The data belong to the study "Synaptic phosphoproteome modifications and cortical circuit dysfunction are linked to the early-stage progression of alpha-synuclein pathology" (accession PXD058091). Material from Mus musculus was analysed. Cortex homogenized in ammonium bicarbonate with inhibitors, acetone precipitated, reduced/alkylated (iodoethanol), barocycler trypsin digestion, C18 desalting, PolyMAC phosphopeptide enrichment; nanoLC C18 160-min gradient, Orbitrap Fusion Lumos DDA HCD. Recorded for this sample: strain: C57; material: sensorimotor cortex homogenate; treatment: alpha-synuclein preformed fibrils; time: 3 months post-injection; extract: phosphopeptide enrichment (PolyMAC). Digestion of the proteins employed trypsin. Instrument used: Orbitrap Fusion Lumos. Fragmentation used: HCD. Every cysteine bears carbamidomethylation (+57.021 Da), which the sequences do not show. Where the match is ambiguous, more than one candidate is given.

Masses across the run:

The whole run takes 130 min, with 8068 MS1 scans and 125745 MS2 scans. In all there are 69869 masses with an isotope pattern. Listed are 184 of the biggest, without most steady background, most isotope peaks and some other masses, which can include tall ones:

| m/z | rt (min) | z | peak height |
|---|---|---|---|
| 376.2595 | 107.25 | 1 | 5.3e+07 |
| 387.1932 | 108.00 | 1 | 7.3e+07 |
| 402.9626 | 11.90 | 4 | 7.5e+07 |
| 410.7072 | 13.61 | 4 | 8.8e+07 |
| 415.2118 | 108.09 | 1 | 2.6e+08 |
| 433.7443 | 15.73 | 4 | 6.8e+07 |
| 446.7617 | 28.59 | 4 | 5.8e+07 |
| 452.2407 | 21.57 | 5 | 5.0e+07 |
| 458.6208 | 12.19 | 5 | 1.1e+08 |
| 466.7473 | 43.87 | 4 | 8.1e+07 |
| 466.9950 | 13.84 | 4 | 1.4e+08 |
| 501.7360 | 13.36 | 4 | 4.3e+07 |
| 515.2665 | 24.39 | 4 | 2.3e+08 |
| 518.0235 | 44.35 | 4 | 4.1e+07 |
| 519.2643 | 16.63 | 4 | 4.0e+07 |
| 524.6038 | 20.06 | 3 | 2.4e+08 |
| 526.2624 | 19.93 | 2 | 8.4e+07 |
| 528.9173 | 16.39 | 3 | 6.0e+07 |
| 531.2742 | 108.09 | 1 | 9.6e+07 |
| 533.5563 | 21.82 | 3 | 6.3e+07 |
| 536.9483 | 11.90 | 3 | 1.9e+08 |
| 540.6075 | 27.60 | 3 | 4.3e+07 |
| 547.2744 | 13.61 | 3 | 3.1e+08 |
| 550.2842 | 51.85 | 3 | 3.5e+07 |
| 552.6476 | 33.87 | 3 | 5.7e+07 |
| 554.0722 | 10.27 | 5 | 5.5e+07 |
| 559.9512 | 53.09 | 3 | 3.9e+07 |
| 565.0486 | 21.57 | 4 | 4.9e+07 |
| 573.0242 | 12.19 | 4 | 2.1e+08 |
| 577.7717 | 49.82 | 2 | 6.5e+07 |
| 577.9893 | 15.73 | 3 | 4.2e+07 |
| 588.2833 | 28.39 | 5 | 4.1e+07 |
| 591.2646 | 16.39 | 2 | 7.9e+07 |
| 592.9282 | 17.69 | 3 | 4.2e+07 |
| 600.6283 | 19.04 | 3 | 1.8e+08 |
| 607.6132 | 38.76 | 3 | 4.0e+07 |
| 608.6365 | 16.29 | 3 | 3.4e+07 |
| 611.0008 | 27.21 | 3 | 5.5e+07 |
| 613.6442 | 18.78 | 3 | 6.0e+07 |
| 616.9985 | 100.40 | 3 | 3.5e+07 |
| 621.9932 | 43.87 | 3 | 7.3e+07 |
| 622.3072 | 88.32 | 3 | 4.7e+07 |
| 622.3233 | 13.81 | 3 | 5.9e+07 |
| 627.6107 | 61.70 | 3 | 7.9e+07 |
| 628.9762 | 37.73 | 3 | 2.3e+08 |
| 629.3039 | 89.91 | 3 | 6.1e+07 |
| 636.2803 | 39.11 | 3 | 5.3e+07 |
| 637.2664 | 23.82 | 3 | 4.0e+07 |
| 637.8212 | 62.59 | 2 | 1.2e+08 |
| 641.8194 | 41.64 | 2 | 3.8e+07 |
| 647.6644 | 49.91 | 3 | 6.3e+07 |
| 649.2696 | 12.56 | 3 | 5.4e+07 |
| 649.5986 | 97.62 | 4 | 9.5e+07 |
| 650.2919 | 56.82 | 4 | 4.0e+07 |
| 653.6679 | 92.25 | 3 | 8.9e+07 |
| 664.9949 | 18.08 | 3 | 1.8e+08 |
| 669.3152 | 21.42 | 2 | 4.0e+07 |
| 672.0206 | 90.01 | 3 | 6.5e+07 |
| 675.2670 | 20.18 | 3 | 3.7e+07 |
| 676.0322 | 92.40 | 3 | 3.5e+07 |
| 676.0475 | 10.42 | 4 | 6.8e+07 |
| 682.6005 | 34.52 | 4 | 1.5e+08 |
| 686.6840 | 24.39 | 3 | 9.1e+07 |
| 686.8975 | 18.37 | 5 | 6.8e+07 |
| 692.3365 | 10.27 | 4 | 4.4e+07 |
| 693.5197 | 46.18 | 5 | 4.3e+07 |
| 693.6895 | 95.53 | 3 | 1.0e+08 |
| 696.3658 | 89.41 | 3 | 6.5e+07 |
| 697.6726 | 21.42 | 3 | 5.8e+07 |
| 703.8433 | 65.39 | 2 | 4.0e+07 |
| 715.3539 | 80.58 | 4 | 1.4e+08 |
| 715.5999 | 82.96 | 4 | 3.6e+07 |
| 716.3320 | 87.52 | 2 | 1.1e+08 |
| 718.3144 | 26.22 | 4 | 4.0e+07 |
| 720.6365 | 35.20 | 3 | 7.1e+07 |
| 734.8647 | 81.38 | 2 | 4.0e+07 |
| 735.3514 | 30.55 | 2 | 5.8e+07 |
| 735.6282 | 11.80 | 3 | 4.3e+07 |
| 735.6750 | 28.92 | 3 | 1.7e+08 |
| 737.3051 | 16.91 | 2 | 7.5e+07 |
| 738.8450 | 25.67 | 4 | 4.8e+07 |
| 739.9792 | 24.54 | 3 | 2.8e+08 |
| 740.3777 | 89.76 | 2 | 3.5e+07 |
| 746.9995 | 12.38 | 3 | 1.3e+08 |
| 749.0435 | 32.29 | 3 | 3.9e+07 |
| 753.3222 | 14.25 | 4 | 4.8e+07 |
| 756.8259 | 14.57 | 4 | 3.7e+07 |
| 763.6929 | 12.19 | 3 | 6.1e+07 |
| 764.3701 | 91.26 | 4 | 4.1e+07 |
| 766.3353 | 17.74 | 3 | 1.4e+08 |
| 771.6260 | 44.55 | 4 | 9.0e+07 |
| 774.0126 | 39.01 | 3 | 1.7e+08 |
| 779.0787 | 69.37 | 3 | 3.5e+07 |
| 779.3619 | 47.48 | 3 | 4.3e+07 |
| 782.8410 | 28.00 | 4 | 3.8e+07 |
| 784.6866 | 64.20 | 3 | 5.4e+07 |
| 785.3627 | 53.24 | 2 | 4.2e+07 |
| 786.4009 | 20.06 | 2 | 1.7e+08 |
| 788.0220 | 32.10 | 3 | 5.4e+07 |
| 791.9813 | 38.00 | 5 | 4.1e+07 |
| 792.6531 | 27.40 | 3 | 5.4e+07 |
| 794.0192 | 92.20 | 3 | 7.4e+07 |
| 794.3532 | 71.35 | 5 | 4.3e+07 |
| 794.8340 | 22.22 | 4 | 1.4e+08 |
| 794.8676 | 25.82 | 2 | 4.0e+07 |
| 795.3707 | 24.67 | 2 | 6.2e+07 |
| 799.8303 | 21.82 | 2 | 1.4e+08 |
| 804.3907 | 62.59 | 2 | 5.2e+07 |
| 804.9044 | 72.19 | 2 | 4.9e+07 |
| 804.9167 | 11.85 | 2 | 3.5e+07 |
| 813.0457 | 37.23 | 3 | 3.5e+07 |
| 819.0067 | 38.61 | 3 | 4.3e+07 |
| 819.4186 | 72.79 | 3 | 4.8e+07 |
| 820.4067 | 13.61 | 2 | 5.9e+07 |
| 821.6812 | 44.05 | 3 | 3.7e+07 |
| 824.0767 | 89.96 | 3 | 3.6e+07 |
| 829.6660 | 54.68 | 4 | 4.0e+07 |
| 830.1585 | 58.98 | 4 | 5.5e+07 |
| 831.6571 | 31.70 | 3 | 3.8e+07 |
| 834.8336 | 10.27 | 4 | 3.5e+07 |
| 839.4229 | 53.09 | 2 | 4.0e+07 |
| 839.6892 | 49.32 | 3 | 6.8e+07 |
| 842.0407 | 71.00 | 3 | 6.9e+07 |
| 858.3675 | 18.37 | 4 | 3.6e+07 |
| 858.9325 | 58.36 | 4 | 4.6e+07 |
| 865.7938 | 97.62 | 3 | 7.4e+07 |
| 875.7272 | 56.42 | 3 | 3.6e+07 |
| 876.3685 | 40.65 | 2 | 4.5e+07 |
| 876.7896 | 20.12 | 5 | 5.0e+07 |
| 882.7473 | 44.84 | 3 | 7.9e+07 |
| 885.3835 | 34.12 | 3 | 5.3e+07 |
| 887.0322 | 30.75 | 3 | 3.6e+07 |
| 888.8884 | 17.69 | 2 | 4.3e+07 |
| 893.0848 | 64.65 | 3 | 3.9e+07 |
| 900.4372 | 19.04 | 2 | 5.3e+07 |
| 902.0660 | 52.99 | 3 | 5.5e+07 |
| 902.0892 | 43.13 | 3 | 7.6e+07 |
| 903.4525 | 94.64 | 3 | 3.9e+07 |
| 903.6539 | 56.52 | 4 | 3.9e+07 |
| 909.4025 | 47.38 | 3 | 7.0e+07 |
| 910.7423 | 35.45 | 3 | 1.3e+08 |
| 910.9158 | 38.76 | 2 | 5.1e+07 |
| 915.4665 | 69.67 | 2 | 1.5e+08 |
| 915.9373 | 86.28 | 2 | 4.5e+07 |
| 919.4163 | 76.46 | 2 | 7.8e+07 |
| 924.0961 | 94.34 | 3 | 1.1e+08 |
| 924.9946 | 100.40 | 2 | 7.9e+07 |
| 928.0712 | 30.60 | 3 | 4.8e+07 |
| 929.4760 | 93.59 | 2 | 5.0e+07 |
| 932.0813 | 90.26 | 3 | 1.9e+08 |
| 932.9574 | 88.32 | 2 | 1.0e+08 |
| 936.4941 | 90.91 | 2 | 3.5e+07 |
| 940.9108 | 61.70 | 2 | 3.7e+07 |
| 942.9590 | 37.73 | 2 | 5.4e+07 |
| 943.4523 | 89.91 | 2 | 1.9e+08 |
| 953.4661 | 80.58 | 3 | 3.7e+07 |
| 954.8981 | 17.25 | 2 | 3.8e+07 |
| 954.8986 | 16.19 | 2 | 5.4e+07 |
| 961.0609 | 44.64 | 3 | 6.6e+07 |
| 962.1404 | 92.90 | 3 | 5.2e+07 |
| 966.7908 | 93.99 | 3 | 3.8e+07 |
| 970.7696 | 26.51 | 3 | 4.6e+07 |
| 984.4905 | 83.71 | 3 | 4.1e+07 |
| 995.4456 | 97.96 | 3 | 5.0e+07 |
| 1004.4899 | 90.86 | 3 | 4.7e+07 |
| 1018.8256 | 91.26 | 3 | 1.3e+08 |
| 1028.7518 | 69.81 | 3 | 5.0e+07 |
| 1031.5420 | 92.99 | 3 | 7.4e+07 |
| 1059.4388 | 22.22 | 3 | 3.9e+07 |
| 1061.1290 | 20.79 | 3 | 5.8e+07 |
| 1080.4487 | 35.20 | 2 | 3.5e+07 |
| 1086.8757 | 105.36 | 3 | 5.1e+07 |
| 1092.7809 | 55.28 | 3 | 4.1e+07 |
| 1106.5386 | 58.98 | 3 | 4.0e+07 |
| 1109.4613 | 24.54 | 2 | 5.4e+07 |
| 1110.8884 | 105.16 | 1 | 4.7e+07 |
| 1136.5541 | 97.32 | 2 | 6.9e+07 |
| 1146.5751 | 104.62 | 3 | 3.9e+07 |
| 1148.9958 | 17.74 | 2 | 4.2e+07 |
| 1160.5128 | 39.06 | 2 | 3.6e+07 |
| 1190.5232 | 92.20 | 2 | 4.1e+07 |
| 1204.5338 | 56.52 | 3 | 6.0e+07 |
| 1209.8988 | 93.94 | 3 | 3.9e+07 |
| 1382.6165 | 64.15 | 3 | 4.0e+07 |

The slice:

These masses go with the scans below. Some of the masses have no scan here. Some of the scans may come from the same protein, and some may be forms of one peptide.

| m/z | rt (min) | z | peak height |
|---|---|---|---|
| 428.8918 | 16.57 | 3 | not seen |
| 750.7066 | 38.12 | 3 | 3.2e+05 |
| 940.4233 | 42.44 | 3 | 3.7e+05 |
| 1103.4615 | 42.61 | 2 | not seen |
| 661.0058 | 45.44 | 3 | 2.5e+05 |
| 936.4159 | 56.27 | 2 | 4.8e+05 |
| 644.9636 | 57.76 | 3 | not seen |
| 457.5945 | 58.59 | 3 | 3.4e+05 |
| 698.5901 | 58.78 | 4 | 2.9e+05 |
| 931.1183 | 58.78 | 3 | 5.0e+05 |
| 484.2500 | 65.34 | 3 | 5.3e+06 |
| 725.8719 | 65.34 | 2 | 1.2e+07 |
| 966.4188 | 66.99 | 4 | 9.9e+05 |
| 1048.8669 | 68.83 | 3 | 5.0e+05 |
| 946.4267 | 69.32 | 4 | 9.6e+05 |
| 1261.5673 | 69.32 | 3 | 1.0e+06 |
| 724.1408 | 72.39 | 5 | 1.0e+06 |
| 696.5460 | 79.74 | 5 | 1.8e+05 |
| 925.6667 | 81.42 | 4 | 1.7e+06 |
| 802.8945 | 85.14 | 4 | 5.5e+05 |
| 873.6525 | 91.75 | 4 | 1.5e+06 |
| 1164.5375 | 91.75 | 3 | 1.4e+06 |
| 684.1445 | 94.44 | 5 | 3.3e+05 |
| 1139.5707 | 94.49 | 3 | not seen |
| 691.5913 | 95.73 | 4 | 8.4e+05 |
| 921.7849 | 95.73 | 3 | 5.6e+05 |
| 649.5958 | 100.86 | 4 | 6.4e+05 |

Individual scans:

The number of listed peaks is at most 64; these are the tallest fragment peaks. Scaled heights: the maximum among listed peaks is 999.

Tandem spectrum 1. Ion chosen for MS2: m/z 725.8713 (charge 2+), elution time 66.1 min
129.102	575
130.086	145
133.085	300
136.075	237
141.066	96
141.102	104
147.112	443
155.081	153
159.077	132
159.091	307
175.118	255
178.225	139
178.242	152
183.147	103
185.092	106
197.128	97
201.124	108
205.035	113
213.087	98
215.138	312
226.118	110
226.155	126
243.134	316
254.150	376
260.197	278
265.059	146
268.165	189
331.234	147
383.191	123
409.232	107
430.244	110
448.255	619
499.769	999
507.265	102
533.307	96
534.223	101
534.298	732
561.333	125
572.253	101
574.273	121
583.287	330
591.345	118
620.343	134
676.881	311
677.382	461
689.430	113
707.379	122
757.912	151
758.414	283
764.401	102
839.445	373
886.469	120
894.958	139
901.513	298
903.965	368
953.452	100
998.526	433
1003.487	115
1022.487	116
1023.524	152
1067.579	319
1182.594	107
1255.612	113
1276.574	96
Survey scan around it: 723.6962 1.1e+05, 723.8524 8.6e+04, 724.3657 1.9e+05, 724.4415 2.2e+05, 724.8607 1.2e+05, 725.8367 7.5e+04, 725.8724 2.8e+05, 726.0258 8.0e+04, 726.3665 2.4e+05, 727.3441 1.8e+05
Candidate peptides: {"ATLPS(+79.97)PDKLPGFK": "firm"}
Identified fragments: 129.102 y1-H2O, 130.086 y1-NH3, 147.112 y1, 155.081 b2-H2O, 268.165 b3-H2O, 430.244 y4-H2O, 448.255 y4, 534.298 y10-H3PO4(2+), 561.333 y5, 574.273 y10-H2O(2+), 583.287 y10(2+), 676.881 precursor-H3PO4(2+), 677.382 precursor-H3PO4(2+)+i, 689.430 y6, 901.513 y8, 1003.487 b9, 1067.579 y10-H3PO4

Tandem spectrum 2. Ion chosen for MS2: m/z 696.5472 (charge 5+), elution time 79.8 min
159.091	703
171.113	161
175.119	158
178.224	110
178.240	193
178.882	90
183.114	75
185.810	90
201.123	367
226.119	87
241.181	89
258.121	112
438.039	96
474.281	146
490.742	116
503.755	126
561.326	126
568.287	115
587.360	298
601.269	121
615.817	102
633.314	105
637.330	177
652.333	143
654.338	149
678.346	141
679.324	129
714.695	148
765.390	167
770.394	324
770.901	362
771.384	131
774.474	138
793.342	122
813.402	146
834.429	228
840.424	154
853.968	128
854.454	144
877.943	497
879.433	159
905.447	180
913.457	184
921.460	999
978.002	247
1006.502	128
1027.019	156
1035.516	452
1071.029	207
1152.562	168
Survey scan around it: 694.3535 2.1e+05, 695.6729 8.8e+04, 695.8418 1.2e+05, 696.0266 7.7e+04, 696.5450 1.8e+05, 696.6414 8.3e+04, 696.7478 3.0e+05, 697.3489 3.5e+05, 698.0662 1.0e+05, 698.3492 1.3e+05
Candidate peptides: {"AVTLHDQGTTQWADLSSQFYLREEDIGKNR": "firm"}
Identified fragments: 159.091 immonium W, 171.113 b2, 175.119 y1, 183.114 internal VT-H2O, 201.123 internal VT, 258.121 internal WA, 474.281 y4, 503.755 b10-H2O(2+), 587.360 y5, 637.330 b6, 652.333 y16(3+), 765.390 b7, 770.394 y12(2+), 770.901 y12(2+)+i, 834.429 y13(2+), 840.424 b22(3+), 877.943 y14(2+), 905.447 y23(3+), 921.460 y15(2+), 978.002 y16(2+), 1006.502 b10-H2O, 1035.516 y17(2+), 1071.029 y18(2+), 1152.562 b11

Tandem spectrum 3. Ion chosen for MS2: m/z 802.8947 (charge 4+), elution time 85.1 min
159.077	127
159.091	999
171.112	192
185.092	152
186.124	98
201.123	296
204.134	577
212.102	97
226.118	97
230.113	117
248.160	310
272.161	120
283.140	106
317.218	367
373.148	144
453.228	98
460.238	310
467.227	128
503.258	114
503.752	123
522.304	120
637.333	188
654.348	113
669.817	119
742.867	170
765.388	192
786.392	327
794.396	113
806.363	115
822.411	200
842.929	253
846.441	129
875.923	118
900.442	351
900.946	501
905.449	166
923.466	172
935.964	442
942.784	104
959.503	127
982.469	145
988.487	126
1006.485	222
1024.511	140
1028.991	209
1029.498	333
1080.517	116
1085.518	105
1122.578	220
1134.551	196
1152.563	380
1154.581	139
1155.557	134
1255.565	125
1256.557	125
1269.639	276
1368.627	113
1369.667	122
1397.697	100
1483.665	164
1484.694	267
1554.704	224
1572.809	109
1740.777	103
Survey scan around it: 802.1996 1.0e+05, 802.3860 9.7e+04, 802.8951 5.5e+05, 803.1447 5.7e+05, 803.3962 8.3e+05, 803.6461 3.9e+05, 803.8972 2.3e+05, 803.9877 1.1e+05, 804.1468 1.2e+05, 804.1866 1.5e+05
Compared with scan 2, this peptide measures about 270.15 Da lighter. Shared peaks include that scan's b2, b6, b7 and b11. Shifted by that mass, divided by the ion's charge: that scan's y4 to 204.134 (y2 here), y5 to 317.218 (y3 here), y14(2+) to 742.867 (y12(2+) here), y15(2+) to 786.392 (y13(2+) here), y16(2+) to 842.929 (y14(2+) here).
Candidate peptides: {"AVTLHDQGTTQWADLSSQFYLREEDIGK": "firm"}
Identified fragments: 159.077 internal GT, 159.091 immonium W, 171.112 b2, 186.124 y2-H2O, 201.123 internal VT, 204.134 y2, 212.102 internal TQ-H2O, 230.113 internal TQ, 272.161 b3, 317.218 y3, 373.148 internal WAD, 453.228 b9-H2O(2+), 467.227 internal TLHD, 503.752 b10-H2O(2+), 522.304 b5, 637.333 b6, 669.817 b12(2+), 742.867 y12(2+), 765.388 b7, 786.392 y13(2+), 822.411 b8, 842.929 y14(2+), 846.441 y7, 900.442 y15(2+), 900.946 y15(2+)+i, 905.449 b9-H2O, 923.466 b9, 935.964 y16(2+), 959.503 y8, 1006.485 b10-H2O, 1024.511 b10, 1028.991 y17(2+), 1029.498 y17(2+)+i, 1122.578 y9, 1134.551 b11-H2O, 1152.563 b11, 1269.639 y10, 1397.697 y11

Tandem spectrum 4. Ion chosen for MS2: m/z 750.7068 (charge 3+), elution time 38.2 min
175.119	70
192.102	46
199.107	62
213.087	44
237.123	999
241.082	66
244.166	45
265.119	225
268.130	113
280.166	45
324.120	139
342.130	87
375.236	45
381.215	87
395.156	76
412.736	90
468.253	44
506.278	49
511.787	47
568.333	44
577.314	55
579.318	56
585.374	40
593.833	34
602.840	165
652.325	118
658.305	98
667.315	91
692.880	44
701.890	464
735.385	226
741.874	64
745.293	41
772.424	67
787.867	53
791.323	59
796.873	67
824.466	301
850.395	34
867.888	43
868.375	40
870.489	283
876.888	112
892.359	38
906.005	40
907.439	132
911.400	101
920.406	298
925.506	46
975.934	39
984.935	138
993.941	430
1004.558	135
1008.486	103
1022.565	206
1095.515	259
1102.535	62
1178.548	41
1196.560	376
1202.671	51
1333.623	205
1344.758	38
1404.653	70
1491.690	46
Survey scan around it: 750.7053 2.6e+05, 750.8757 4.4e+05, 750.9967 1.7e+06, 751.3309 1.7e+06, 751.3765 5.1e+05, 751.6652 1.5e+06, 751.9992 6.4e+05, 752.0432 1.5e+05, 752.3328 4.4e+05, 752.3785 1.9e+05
Candidate peptides: {"(+42.01)-S(+79.97)ETAPVAQAASTATEKPAAAKK": "good"}
Identified fragments: 241.082 b2-H3PO4, 342.130 b3-H3PO4, 585.374 y6, 772.424 y16(2+), 870.489 y18(2+), 906.005 y19(2+), 1202.671 y12, 1344.758 y14
Likely also present: TYFSCTSAHTSTGDGTAMVTR (3+, m/z 751.00): 175.119 y1, 265.119 b2, 375.236 y3, 506.278 y4, 577.314 y5, 735.385 y7, 1008.486 y10, 1095.515 y11, 1196.560 y12, 1333.623 y13, 1404.653 y14, 1491.690 y15

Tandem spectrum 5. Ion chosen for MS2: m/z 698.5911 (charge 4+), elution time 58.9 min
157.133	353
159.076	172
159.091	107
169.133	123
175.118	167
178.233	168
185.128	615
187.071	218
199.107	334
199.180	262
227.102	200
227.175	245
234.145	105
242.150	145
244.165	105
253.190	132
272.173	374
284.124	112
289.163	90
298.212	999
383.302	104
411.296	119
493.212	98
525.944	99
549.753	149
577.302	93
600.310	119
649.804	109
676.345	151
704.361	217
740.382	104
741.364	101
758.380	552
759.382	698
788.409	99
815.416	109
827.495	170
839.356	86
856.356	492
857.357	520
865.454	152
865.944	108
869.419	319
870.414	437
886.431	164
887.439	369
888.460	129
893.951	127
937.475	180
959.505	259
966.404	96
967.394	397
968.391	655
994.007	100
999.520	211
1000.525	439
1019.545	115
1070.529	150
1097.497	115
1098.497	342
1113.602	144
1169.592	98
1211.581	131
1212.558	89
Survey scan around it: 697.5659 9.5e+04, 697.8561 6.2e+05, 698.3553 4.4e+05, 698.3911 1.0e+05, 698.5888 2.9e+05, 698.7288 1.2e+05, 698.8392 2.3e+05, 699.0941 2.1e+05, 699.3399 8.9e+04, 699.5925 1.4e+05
Candidate peptides: {"GEETAMWISGPGPAPS(+79.97)KSTPEKLNVK": "speculative", "GEETAMWISGPGPAPSKST(+79.97)PEKLNVK": "speculative", "GEETAMWISGPGPAPSKS(+79.97)TPEKLNVK": "speculative"}
Identified fragments (first sequence): 159.076 a2, 159.091 immonium W, 187.071 b2, 525.944 y14(3+), 577.302 y16(3+), 704.361 y12(2+), 788.409 y14(2+), 827.495 y7, 865.454 y16(2+), 893.951 y17(2+), 937.475 y18(2+), 994.007 y19(2+)

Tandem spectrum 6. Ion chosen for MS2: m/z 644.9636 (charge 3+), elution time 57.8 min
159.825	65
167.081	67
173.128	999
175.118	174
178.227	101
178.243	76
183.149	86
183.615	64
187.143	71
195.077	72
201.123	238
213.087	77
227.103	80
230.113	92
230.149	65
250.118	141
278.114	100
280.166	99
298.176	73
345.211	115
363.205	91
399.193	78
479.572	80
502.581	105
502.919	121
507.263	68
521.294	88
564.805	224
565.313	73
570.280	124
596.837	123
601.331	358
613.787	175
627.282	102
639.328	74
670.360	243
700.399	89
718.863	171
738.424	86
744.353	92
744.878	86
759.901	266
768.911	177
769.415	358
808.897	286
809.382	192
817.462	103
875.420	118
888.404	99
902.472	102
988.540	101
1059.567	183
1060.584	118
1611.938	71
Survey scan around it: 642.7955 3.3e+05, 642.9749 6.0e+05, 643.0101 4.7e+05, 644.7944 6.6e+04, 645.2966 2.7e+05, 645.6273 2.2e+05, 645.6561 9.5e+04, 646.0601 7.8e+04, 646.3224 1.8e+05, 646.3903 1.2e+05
Candidate peptides: {"SLES(+79.97)PLSSGKVS(+79.97)PESIR": "firm"}
Identified fragments: 173.128 a2, 175.118 y1, 201.123 b2, 227.103 internal PE, 280.166 internal PLS-H2O, 298.176 internal PLS, 399.193 b4-H3PO4, 521.294 y10-H3PO4(2+), 564.805 y11-H3PO4(2+), 570.280 y10(2+), 601.331 y5, 613.787 y11(2+), 670.360 y6-H3PO4, 718.863 y13(2+), 769.415 y7-H3PO4

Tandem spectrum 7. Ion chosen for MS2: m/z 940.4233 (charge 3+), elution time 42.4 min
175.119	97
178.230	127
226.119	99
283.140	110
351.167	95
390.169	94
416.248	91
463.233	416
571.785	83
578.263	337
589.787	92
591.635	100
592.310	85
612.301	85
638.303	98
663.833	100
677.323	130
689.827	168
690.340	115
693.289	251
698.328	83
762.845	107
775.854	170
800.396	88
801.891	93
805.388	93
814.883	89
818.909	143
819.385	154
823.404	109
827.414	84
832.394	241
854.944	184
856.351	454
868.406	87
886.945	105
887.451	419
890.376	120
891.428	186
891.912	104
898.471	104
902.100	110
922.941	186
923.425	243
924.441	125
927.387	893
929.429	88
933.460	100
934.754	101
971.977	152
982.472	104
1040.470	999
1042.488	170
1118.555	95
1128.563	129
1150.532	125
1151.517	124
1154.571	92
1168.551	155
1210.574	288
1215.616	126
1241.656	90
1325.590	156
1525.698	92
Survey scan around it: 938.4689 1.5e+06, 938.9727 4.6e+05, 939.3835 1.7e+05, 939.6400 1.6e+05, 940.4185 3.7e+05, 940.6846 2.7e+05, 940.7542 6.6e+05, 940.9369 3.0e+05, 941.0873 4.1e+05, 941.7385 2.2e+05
Candidate peptides: none found

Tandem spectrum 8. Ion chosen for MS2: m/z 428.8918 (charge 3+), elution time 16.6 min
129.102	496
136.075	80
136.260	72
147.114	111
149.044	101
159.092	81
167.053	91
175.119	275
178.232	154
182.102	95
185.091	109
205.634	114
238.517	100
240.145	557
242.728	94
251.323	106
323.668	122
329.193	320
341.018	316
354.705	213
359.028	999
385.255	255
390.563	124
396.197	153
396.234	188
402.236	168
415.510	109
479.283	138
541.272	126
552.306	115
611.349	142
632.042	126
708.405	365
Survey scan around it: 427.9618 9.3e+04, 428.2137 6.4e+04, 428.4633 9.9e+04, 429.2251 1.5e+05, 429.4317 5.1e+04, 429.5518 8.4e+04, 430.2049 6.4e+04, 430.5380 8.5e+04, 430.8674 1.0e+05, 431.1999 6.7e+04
Candidate peptides: {"RPRS(+79.97)PPEPLR": "good"}
Identified fragments: 175.119 y1, 205.634 b3(2+), 240.145 b4-H3PO4(2+), 354.705 y6(2+), 385.255 y3, 396.234 precursor-H3PO4(3+), 479.283 b4-H3PO4, 611.349 y5, 708.405 y6

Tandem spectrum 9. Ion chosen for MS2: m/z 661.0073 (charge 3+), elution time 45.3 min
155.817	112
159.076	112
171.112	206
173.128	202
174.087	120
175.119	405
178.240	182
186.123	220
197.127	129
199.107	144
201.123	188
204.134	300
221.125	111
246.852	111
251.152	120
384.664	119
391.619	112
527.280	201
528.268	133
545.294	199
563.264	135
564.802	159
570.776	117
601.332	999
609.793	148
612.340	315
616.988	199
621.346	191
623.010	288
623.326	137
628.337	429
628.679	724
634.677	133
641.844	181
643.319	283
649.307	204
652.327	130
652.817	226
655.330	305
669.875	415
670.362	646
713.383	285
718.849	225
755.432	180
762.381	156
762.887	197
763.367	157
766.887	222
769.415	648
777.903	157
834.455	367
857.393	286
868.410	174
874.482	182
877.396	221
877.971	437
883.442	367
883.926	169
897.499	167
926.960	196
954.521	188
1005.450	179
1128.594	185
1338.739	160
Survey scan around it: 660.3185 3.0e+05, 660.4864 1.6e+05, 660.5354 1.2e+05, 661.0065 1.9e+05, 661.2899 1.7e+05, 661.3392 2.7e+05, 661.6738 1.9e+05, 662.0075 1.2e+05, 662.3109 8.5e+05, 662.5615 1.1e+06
Candidate peptides: {"KSLESPLSSGKVS(+79.97)PESIR": "firm"}
Identified fragments: 173.128 internal SL-CO, 175.119 y1, 186.123 internal GK, 199.107 b2-NH3, 201.123 internal SL, 221.125 b4-NH3(2+), 384.664 y6(2+), 527.280 b5-H2O, 528.268 b5-NH3, 545.294 b5, 564.802 y11-H3PO4(2+), 601.332 y5, 621.346 y12-H3PO4(2+), 655.330 precursor-NH3(3+), 669.875 y13-H3PO4(2+), 670.362 y6-H3PO4, 713.383 y14-H3PO4(2+), 755.432 b7, 762.381 y14(2+), 762.887 y14(2+)+i, 769.415 y7-H3PO4, 777.903 y15-H3PO4(2+), 834.455 y16-H3PO4(2+), 877.971 y17-H3PO4(2+), 883.442 y16(2+), 926.960 y17(2+), 1128.594 y11-H3PO4, 1338.739 y13-H3PO4

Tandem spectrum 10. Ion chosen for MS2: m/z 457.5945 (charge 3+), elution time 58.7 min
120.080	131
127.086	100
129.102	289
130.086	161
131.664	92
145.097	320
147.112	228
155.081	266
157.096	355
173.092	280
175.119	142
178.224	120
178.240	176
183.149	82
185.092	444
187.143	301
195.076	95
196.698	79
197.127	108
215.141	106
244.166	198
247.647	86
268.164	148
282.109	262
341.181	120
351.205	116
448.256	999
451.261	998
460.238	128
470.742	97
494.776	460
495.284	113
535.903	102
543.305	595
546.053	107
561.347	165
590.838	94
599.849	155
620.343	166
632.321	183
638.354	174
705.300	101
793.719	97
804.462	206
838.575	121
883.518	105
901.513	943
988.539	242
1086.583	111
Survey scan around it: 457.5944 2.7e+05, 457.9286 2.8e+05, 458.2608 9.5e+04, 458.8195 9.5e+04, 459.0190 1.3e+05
Against scan 1, the neutral mass is about 79.97 Da lighter. Recurring here: that scan's y1, y4, y5 and y8. Shifted by that mass, divided by the ion's charge: that scan's y10(2+) to 543.305.
Candidate peptides: {"ATLPSPDKLPGFK": "firm"}
Identified fragments: 120.080 immonium F, 129.102 y1-H2O, 130.086 y1-NH3, 145.097 a2, 147.112 y1, 155.081 b2-H2O, 157.096 internal PS-CO, 173.092 b2, 185.092 internal PS, 187.143 internal TL-CO, 197.127 internal TL-H2O, 215.141 internal TL, 268.164 b3-H2O, 341.181 internal PDK, 351.205 y3, 448.256 y4, 451.261 y8(2+), 494.776 y9(2+), 543.305 y10(2+), 561.347 y5, 590.838 y11-H2O(2+), 599.849 y11(2+), 638.354 internal PSPDKL, 804.462 y7, 883.518 y8-H2O, 901.513 y8, 988.539 y9

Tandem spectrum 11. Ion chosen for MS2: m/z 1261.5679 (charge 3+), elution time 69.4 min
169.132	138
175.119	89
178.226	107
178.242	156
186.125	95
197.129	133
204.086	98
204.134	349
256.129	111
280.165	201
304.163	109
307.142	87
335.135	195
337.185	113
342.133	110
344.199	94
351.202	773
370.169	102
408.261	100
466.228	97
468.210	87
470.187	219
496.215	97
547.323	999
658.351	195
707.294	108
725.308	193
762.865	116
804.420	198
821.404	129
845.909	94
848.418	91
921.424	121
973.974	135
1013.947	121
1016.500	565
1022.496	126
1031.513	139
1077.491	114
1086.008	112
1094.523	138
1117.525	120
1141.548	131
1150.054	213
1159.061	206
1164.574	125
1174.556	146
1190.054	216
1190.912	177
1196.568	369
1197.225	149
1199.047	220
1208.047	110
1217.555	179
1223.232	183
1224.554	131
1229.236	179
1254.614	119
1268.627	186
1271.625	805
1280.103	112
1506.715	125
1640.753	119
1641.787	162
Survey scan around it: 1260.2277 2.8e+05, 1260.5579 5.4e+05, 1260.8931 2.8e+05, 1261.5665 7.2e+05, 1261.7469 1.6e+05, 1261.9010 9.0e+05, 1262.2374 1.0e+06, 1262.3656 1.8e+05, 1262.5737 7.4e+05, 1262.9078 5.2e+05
Candidate peptides: {"EGS(+79.97)PLKEESLAREDS(+79.97)PLGSPGSQPGTPDEQPVFGK": "speculative", "EGS(+79.97)PLKEESLAREDSPLGS(+79.97)PGSQPGTPDEQPVFGK": "speculative"}
Identified fragments (first sequence): 186.125 y2-H2O, 204.134 y2, 256.129 internal PGT, 304.163 internal VFG, 344.199 internal PVF, 351.202 y3, 370.169 internal PGSQ, 466.228 b5-H3PO4, 468.210 internal PGTPD, 470.187 internal PDEQ, 547.323 y5, 658.351 y6-NH3, 804.420 y7, 1016.500 y9, 1271.625 y12

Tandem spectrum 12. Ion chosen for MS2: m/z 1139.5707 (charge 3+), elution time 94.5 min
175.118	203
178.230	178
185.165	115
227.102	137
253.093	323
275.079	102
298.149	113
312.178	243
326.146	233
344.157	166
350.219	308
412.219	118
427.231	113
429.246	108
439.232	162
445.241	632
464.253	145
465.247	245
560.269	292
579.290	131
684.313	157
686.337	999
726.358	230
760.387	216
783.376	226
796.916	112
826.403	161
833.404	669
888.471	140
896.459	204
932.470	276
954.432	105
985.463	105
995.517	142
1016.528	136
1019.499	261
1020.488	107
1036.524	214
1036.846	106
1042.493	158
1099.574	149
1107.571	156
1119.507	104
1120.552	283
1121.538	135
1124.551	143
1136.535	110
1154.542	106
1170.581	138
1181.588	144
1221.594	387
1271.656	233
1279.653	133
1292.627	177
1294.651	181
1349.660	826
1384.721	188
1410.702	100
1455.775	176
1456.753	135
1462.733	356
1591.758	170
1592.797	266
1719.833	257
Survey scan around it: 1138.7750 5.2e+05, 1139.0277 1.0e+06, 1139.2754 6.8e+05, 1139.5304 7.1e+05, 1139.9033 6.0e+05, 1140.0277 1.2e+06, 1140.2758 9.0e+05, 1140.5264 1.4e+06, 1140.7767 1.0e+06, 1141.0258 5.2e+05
Candidate peptides: {"VIHDNFGIVEGLMTTVHAITAT(+79.97)QKTVDGPSGK": "fair", "VIHDNFGIVEGLMTTVHAIT(+79.97)ATQKTVDGPSGK": "speculative"}
Identified fragments (first sequence): 185.165 a2, 350.219 b3, 427.231 y5-H2O, 439.232 internal TTVH, 445.241 y5, 465.247 b4, 560.269 y6, 579.290 b5, 726.358 b6, 760.387 y8, 783.376 b7, 796.916 y16-H3PO4(2+), 888.471 y9, 896.459 b8, 932.470 b17(2+), 995.517 b9, 1016.528 y10, 1099.574 y11-H3PO4, 1124.551 b10, 1181.588 b11, 1271.656 y13-H3PO4, 1384.721 y14-H3PO4, 1410.702 y27-H2O(2+), 1455.775 y15-H3PO4

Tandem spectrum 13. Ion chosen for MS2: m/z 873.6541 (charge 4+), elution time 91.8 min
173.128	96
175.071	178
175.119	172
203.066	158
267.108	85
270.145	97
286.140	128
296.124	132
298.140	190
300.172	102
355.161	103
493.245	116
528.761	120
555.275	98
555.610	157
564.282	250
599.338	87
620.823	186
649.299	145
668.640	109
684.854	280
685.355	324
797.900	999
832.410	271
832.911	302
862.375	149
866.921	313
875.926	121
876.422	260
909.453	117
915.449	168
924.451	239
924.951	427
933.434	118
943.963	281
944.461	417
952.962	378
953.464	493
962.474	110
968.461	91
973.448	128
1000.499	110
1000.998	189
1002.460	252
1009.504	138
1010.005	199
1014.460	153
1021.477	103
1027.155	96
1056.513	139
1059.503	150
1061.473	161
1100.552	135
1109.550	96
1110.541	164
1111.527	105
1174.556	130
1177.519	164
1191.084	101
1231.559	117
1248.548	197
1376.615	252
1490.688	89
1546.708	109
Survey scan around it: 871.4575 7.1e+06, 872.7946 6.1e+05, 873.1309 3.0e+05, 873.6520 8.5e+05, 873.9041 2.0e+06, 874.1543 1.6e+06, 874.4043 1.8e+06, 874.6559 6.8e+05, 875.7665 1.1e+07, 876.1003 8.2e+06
Candidate peptides: {"DSLGDFIEHYAQLGPSS(+79.97)PEQLAAGAEEGGGPRR": "firm"}
Identified fragments: 175.071 a2, 175.119 y1, 203.066 b2, 267.108 internal EH, 286.140 internal LGD, 298.140 b3-H2O, 300.172 y6(2+), 355.161 b4-H2O, 493.245 y10(2+), 528.761 y11(2+), 555.275 y12-H2O(2+), 564.282 y12(2+), 599.338 y6, 620.823 y13(2+), 649.299 y19(3+), 684.854 y14(2+), 685.355 y14(2+)+i, 797.900 y16(2+), 832.410 y17-H3PO4(2+), 832.911 y17-H3PO4(2+)+i, 875.926 y18-H3PO4(2+), 924.451 y19-H3PO4(2+), 924.951 y19-H3PO4(2+)+i, 952.962 y20-H3PO4(2+), 953.464 y20-H3PO4(2+)+i, 968.461 y10-NH3, 973.448 y19(2+), 1009.504 y21-H3PO4(2+), 1010.005 y21-H3PO4(2+)+i, 1014.460 b9, 1056.513 y11, 1109.550 y12-H2O, 1110.541 y12-NH3, 1177.519 b10, 1248.548 b11, 1376.615 b12, 1546.708 b14

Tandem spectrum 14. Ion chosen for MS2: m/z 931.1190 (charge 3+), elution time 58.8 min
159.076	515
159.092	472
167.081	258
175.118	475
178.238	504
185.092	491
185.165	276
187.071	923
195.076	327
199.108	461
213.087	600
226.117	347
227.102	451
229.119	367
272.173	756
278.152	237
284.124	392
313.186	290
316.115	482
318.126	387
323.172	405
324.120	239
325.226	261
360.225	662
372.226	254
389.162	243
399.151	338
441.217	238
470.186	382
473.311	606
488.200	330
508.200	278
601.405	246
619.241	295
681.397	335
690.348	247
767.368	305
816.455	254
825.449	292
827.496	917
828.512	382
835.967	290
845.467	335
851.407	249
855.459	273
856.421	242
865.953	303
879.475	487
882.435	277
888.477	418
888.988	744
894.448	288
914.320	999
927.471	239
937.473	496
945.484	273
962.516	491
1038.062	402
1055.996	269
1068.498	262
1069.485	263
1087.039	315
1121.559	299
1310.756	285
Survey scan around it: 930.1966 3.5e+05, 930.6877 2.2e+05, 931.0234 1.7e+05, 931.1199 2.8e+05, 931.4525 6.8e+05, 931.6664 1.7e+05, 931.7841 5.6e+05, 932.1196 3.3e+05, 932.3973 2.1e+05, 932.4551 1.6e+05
Candidate peptides: {"GEETAMWISGPGPAPSKST(+79.97)PEKLNVK": "speculative", "GEETAMWISGPGPAPS(+79.97)KSTPEKLNVK": "speculative", "GEETAMWISGPGPAPSKS(+79.97)TPEKLNVK": "speculative"}
Identified fragments (first sequence): 159.076 a2, 159.092 immonium W, 187.071 b2, 226.117 internal GPA, 313.186 internal PSK, 316.115 b3, 323.172 internal PGPA, 360.225 y3, 389.162 internal AMW, 399.151 b4-H2O, 470.186 b5-H2O, 473.311 y4, 488.200 b5, 601.405 y5, 619.241 b6, 681.397 internal PEKLNV, 816.455 y16-H3PO4(2+), 827.496 y7, 888.477 y18-H3PO4(2+), 937.473 y18(2+), 1038.062 y20-H3PO4(2+)

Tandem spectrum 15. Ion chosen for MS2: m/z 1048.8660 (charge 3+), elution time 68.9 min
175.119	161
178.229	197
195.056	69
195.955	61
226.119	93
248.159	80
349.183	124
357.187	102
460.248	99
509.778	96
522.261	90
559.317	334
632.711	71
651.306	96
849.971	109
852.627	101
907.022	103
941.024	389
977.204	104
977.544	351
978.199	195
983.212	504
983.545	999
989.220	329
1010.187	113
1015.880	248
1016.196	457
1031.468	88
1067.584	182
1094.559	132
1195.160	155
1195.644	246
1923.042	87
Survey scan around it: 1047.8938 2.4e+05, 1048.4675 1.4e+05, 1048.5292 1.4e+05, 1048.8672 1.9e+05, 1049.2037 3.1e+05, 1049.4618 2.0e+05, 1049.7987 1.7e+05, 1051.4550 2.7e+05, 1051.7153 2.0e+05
Candidate peptides: {"RAEPSLHQVVLQPSRLS(+79.97)PLTQS(+79.97)PLSSR as its M+1 isotope": "fair", "RAEPSLHQVVLQPSRLS(+79.97)PLT(+79.97)QSPLSSR as its M+1 isotope": "speculative"}
Identified fragments (first sequence): 175.119 y1, 349.183 y3, 357.187 b3, 509.778 b9(2+), 559.317 y5, 849.971 b15(2+), 941.024 b17-H3PO4(2+), 1015.880 precursor-H3PO4(3+), 1067.584 y10-H3PO4

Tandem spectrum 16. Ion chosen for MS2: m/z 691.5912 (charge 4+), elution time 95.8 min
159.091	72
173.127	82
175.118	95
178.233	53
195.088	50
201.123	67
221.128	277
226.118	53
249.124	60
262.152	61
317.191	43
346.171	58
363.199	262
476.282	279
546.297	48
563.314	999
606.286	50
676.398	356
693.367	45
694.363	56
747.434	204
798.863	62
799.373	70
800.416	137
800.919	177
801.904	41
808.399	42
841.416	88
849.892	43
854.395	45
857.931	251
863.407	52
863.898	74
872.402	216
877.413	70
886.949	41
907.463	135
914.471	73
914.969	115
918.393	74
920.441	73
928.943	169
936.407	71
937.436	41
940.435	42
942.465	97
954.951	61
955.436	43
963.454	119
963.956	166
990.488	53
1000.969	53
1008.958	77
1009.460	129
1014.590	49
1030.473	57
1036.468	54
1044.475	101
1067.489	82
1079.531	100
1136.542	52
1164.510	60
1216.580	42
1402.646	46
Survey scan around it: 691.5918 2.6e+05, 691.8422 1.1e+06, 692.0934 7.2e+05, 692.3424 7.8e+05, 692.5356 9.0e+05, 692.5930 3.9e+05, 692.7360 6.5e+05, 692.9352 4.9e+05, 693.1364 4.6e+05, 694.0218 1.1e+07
Candidate peptides: {"TFDKNGDGTIDFREFICALSITSR": "firm"}
Identified fragments: 173.127 internal LS-CO, 175.118 y1, 201.123 internal LS, 221.128 a2, 249.124 b2, 262.152 y2, 346.171 y3-NH3, 363.199 y3, 476.282 y4, 563.314 y5, 606.286 b5, 676.398 y6, 747.434 y7, 798.863 b14(2+), 800.416 y13(2+), 800.919 y13(2+)+i, 857.931 y14(2+), 872.402 b15(2+), 907.463 y8, 914.471 y15(2+), 914.969 y15(2+)+i, 918.393 b9-H2O, 928.943 b16(2+), 936.407 b9, 1008.958 b17(2+), 1009.460 b17(2+)+i, 1044.475 b18(2+), 1079.531 y19(2+), 1136.542 y20(2+), 1164.510 b11

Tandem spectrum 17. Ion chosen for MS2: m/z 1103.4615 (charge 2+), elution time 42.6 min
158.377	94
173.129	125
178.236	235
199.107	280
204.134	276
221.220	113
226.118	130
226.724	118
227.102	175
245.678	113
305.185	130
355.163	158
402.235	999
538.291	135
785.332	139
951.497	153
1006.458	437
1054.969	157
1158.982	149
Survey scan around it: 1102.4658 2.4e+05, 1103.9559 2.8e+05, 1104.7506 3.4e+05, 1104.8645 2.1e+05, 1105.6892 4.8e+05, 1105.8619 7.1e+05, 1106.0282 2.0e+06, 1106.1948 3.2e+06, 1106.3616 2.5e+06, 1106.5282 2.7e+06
Candidate peptides: {"TPVDES(+79.97)DDEIEHDEIPTGK": "tentative", "T(+79.97)PVDESDDEIEHDEIPTGK": "speculative"}
Identified fragments (first sequence): 199.107 b2, 204.134 y2, 305.185 y3, 402.235 y4

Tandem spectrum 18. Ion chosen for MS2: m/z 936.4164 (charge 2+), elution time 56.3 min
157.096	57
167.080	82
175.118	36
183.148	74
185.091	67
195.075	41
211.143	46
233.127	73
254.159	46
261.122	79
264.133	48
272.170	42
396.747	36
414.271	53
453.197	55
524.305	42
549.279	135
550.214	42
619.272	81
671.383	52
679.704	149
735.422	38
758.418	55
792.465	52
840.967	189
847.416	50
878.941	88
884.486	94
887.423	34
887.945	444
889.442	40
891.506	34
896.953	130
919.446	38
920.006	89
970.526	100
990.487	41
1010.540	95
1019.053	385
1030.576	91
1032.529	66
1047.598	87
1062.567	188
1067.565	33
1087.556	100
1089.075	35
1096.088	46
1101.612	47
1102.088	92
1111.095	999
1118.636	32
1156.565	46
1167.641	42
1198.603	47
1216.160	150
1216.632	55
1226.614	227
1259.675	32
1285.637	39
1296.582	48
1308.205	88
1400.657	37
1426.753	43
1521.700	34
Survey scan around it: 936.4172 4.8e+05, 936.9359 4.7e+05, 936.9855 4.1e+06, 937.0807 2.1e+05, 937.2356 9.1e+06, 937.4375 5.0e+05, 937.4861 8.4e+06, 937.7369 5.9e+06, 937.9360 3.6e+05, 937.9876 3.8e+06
Candidate peptides: {"PYIDES(+79.97)PTMSPQLSAR": "good"}
Identified fragments: 175.118 y1, 233.127 a2, 261.122 b2, 619.272 y11-NH3(2+), 671.383 y6, 758.418 y7, 887.423 precursor-H3PO4(2+), 889.442 y8, 990.487 y9, 1087.556 y10, 1156.565 y11-H3PO4, 1285.637 y12-H3PO4, 1400.657 y13-H3PO4

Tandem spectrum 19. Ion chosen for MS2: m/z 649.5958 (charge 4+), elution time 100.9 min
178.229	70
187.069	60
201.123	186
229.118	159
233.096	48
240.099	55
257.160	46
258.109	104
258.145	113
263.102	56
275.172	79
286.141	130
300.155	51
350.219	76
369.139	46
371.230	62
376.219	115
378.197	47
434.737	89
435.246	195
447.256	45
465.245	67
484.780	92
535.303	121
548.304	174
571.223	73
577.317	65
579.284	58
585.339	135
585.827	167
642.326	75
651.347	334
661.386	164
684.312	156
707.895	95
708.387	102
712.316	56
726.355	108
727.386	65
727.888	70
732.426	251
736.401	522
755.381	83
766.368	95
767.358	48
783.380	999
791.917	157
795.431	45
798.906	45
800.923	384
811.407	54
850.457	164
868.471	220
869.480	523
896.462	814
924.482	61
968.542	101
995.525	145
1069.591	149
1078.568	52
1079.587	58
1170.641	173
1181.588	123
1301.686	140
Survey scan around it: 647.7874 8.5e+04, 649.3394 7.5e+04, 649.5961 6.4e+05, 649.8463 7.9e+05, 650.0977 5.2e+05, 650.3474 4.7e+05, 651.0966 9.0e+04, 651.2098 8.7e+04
Candidate peptides: {"VIHDNFGIVEGLMTTVHAITATQK": "firm"}
Identified fragments: 187.069 internal EG, 201.123 internal TV, 229.118 internal VE, 233.096 internal MT, 257.160 y2-H2O, 258.145 y2-NH3, 275.172 y2, 286.141 internal VEG, 300.155 internal EGL, 350.219 b3, 376.219 y3, 435.246 y8(2+), 447.256 y4, 465.245 b4, 484.780 y9(2+), 535.303 y10(2+), 548.304 y5, 577.317 y11-NH3(2+), 579.284 b5, 585.827 y11(2+), 651.347 y12(2+), 661.386 y6, 707.895 y13(2+), 726.355 b6, 727.386 y14-H2O(2+), 727.888 y14-NH3(2+), 732.426 y7, 736.401 y14(2+), 755.381 b14-NH3(2+), 783.380 b7, 791.917 y15-H2O(2+), 800.923 y15(2+), 850.457 y16(2+), 868.471 a8, 869.480 y8, 896.462 b8, 968.542 y9, 995.525 b9, 1069.591 y10, 1170.641 y11, 1181.588 b11, 1301.686 y12

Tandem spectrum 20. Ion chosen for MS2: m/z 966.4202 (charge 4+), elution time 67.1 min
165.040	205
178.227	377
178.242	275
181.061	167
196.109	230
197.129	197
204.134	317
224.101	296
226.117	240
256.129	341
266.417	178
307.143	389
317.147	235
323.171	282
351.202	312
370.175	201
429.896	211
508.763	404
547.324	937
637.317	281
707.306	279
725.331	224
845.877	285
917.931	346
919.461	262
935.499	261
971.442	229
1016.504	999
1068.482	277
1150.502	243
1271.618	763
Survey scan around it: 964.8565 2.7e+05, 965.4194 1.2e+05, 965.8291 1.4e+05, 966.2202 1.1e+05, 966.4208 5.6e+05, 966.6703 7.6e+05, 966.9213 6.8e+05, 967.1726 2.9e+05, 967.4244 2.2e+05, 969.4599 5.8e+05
Candidate peptides: {"EGS(+79.97)PLKEESLAREDS(+79.97)PLGS(+79.97)PGSQPGTPDEQPVFGK": "speculative", "EGS(+79.97)PLKEESLAREDS(+79.97)PLGSPGS(+79.97)QPGTPDEQPVFGK": "speculative", "EGS(+79.97)PLKEES(+79.97)LAREDSPLGS(+79.97)PGSQPGTPDEQPVFGK": "speculative", "EGSPLKEES(+79.97)LAREDS(+79.97)PLGS(+79.97)PGSQPGTPDEQPVFGK": "speculative"}
Identified fragments (first sequence): 197.129 internal PV, 204.134 y2, 226.117 internal QP, 256.129 internal PGT, 351.202 y3, 370.175 internal PGSQ, 508.763 y9(2+), 547.324 y5, 845.877 b15-H3PO4(2+), 919.461 y8, 1016.504 y9, 1150.502 b10, 1271.618 y12

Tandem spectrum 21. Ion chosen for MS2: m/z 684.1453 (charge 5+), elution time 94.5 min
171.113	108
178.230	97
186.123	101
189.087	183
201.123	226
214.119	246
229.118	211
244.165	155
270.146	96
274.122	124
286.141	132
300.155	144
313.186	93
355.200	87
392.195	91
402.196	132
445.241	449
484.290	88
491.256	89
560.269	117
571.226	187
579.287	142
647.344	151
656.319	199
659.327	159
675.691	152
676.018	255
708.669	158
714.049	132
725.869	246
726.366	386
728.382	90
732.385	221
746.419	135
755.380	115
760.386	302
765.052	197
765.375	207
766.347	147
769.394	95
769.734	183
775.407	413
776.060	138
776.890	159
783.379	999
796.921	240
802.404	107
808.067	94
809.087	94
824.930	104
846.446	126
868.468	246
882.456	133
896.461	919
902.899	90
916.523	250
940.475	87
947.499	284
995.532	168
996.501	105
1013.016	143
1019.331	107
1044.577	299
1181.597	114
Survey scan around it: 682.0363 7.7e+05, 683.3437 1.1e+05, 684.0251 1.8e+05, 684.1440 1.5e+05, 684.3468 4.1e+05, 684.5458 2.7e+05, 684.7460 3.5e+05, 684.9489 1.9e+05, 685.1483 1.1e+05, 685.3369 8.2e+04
Candidate peptides: {"VIHDNFGIVEGLMTTVHAIT(+79.97)ATQKTVDGPSGK": "tentative", "VIHDNFGIVEGLMTTVHAITAT(+79.97)QKTVDGPSGK": "tentative"}
Identified fragments (first sequence): 171.113 internal GI, 186.123 y2-H2O, 201.123 internal TV, 214.119 y5-H2O(2+), 229.118 internal VE, 286.141 internal VEG, 300.155 internal EGL, 392.195 b7(2+), 445.241 y5, 560.269 y6, 579.287 b5, 659.327 y7, 726.366 b6, 728.382 y15-H3PO4(2+), 755.380 b14-NH3(2+), 760.386 y8, 765.052 y22(3+), 765.375 b7-H2O, 766.347 b7-NH3, 783.379 b7, 796.921 y16-H3PO4(2+), 808.067 y23(3+), 846.446 y17-H3PO4(2+), 868.468 a8, 896.461 b8, 947.499 y19-H3PO4(2+), 995.532 b9, 996.501 y19(2+), 1013.016 y20-H3PO4(2+), 1181.597 b11

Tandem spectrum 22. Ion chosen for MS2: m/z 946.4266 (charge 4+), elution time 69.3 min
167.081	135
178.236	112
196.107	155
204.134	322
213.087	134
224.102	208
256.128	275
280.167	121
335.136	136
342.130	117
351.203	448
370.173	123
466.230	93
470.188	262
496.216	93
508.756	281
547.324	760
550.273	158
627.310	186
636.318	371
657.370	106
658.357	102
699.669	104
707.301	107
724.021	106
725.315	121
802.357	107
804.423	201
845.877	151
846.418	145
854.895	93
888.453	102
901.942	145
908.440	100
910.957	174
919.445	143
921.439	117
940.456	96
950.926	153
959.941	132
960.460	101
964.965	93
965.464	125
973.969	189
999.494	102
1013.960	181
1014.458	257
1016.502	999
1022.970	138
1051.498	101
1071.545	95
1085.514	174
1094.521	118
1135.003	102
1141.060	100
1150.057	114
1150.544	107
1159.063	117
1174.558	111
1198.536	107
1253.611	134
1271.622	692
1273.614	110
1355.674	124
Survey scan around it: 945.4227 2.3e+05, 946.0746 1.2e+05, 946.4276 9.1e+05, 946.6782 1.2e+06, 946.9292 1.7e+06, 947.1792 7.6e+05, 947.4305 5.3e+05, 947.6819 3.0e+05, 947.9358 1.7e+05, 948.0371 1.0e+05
Candidate peptides: {"EGS(+79.97)PLKEESLAREDSPLGS(+79.97)PGSQPGTPDEQPVFGK": "tentative", "EGSPLKEESLAREDS(+79.97)PLGS(+79.97)PGSQPGTPDEQPVFGK": "speculative", "EGS(+79.97)PLKEES(+79.97)LAREDSPLGSPGSQPGTPDEQPVFGK": "speculative", "EGS(+79.97)PLKEESLAREDS(+79.97)PLGSPGSQPGTPDEQPVFGK": "speculative"}
Identified fragments (first sequence): 204.134 y2, 213.087 internal PD, 256.128 internal PGT, 342.130 internal PDE, 351.203 y3, 370.173 internal PGSQ, 466.230 b5-H3PO4, 470.188 internal PDEQ, 508.756 y9(2+), 547.324 y5, 550.273 y10-H2O(2+), 627.310 y12-H2O(2+), 636.318 y12(2+), 658.357 y6-NH3, 802.357 b14-H2O(2+), 804.423 y7, 845.877 b15-H2O(2+), 910.957 b17-H3PO4(2+), 919.445 y8, 940.456 y19-H3PO4(2+), 950.926 b17-H2O(2+), 959.941 b17(2+), 999.494 y9-NH3, 1016.502 y9, 1022.970 b19-H3PO4(2+), 1174.558 y11, 1253.611 y12-H2O, 1271.622 y12

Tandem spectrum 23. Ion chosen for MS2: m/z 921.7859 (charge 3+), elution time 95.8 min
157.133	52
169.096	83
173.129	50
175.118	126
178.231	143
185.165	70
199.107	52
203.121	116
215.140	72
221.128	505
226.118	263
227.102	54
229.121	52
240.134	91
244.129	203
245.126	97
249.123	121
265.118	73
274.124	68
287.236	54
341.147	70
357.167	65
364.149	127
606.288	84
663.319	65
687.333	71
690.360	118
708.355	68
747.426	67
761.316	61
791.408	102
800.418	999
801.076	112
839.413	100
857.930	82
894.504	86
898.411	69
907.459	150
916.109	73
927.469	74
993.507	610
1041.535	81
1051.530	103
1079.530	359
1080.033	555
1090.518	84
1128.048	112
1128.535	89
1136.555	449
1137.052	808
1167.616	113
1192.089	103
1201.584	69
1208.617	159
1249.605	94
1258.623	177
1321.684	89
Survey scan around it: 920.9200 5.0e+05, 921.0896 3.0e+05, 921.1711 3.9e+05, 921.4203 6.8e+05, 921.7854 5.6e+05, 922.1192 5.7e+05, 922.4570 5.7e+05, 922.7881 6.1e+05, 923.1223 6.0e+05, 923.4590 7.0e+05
Same neutral mass as scan 16, at another charge and at about the same time. Shared peaks include scan 16's b5, y1, y7, y8, y13(2+), y14(2+), y19(2+) and y20(2+).
Candidate peptides: {"TFDKNGDGTIDFREFICALSITSR": "firm"}
Identified fragments: 175.118 y1, 215.140 internal TI, 221.128 a2, 244.129 internal DK, 245.126 y2-NH3, 249.123 b2, 274.124 internal IC, 364.149 b3, 606.288 b5, 747.426 y7, 761.316 b7-NH3, 791.408 y13-H2O(2+), 800.418 y13(2+), 857.930 y14(2+), 907.459 y8, 916.109 precursor-NH3(3+), 993.507 y17(2+), 1079.530 y19(2+), 1080.033 y19(2+)+i, 1128.048 y20-NH3(2+), 1136.555 y20(2+), 1137.052 y20(2+)+i, 1167.616 y10, 1249.605 y22-NH3(2+)

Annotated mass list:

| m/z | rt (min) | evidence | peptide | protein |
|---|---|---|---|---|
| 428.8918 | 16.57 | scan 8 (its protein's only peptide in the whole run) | RPRS(+79.97)PPEPLR | Tmem200b (rests on one peptide) |
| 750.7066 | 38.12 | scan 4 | (+42.01)-S(+79.97)ETAPVAQAASTATEKPAAAKK | H1-1 |
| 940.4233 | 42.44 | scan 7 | no label | - |
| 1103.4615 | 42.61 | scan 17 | TPVDES(+79.97)DDEIEHDEIPTGK (only a guess) | Mypn, if the peptide is right |
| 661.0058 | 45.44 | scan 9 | KSLESPLSSGKVS(+79.97)PESIR | Igsf9b |
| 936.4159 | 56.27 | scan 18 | PYIDES(+79.97)PTMSPQLSAR | Abr |
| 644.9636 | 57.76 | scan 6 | SLES(+79.97)PLSSGKVS(+79.97)PESIR | Igsf9b |
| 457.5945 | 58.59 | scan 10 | ATLPSPDKLPGFK | Uba1 |
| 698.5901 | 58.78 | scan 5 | GEETAMWISGPGPAPS(+79.97)KSTPEKLNVK (site uncertain) | Pde10a |
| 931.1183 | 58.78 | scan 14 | GEETAMWISGPGPAPSKST(+79.97)PEKLNVK (site uncertain) | Pde10a |
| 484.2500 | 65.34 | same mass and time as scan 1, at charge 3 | ATLPS(+79.97)PDKLPGFK | Uba1 |
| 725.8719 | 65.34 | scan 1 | ATLPS(+79.97)PDKLPGFK | Uba1 |
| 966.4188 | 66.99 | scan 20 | EGS(+79.97)PLKEESLAREDS(+79.97)PLGS(+79.97)PGSQPGTPDEQPVFGK (only a guess) | Ermn, if the peptide is right |
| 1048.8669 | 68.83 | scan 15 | RAEPSLHQVVLQPSRLS(+79.97)PLTQS(+79.97)PLSSR as its M+1 isotope (site uncertain) | Igsf9b |
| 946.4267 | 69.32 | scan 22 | EGS(+79.97)PLKEESLAREDSPLGS(+79.97)PGSQPGTPDEQPVFGK (only a guess) | Ermn, if the peptide is right |
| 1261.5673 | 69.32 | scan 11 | EGS(+79.97)PLKEESLAREDS(+79.97)PLGSPGSQPGTPDEQPVFGK (only a guess) | Ermn, if the peptide is right |
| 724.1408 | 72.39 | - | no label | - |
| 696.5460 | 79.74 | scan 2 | AVTLHDQGTTQWADLSSQFYLREEDIGKNR | Uba1 |
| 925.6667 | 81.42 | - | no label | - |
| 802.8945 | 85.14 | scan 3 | AVTLHDQGTTQWADLSSQFYLREEDIGK | Uba1 |
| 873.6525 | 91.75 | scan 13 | DSLGDFIEHYAQLGPSS(+79.97)PEQLAAGAEEGGGPRR | Purb |
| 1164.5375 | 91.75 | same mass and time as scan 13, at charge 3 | DSLGDFIEHYAQLGPSS(+79.97)PEQLAAGAEEGGGPRR | Purb |
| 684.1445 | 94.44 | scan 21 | VIHDNFGIVEGLMTTVHAIT(+79.97)ATQKTVDGPSGK (site uncertain) | Gapdh |
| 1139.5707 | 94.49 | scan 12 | VIHDNFGIVEGLMTTVHAITAT(+79.97)QKTVDGPSGK (site uncertain) | Gapdh |
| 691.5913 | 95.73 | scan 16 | TFDKNGDGTIDFREFICALSITSR | Vsnl1 |
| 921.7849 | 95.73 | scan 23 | TFDKNGDGTIDFREFICALSITSR | Vsnl1 |
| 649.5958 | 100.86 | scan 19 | VIHDNFGIVEGLMTTVHAITATQK | Gapdh |

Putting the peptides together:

- Scans 1, 2, 3 and 10: 3 peptides of Ubiquitin-like modifier-activating enzyme 1 (Uba1, Q02053). These scans cover residues 98-127 and 831-843 of its 1058 residues.
- Scans 6, 9 and 15: 3 peptides of Protein turtle homolog B (Igsf9b, E9PZ19). These scans cover residues 771-788 and 1186-1212 of its 1328 residues.
- Scans 12, 19 and 21: 2 peptides of Glyceraldehyde-3-phosphate dehydrogenase (Gapdh, P16858). These scans cover residues 161-192 of its 333 residues.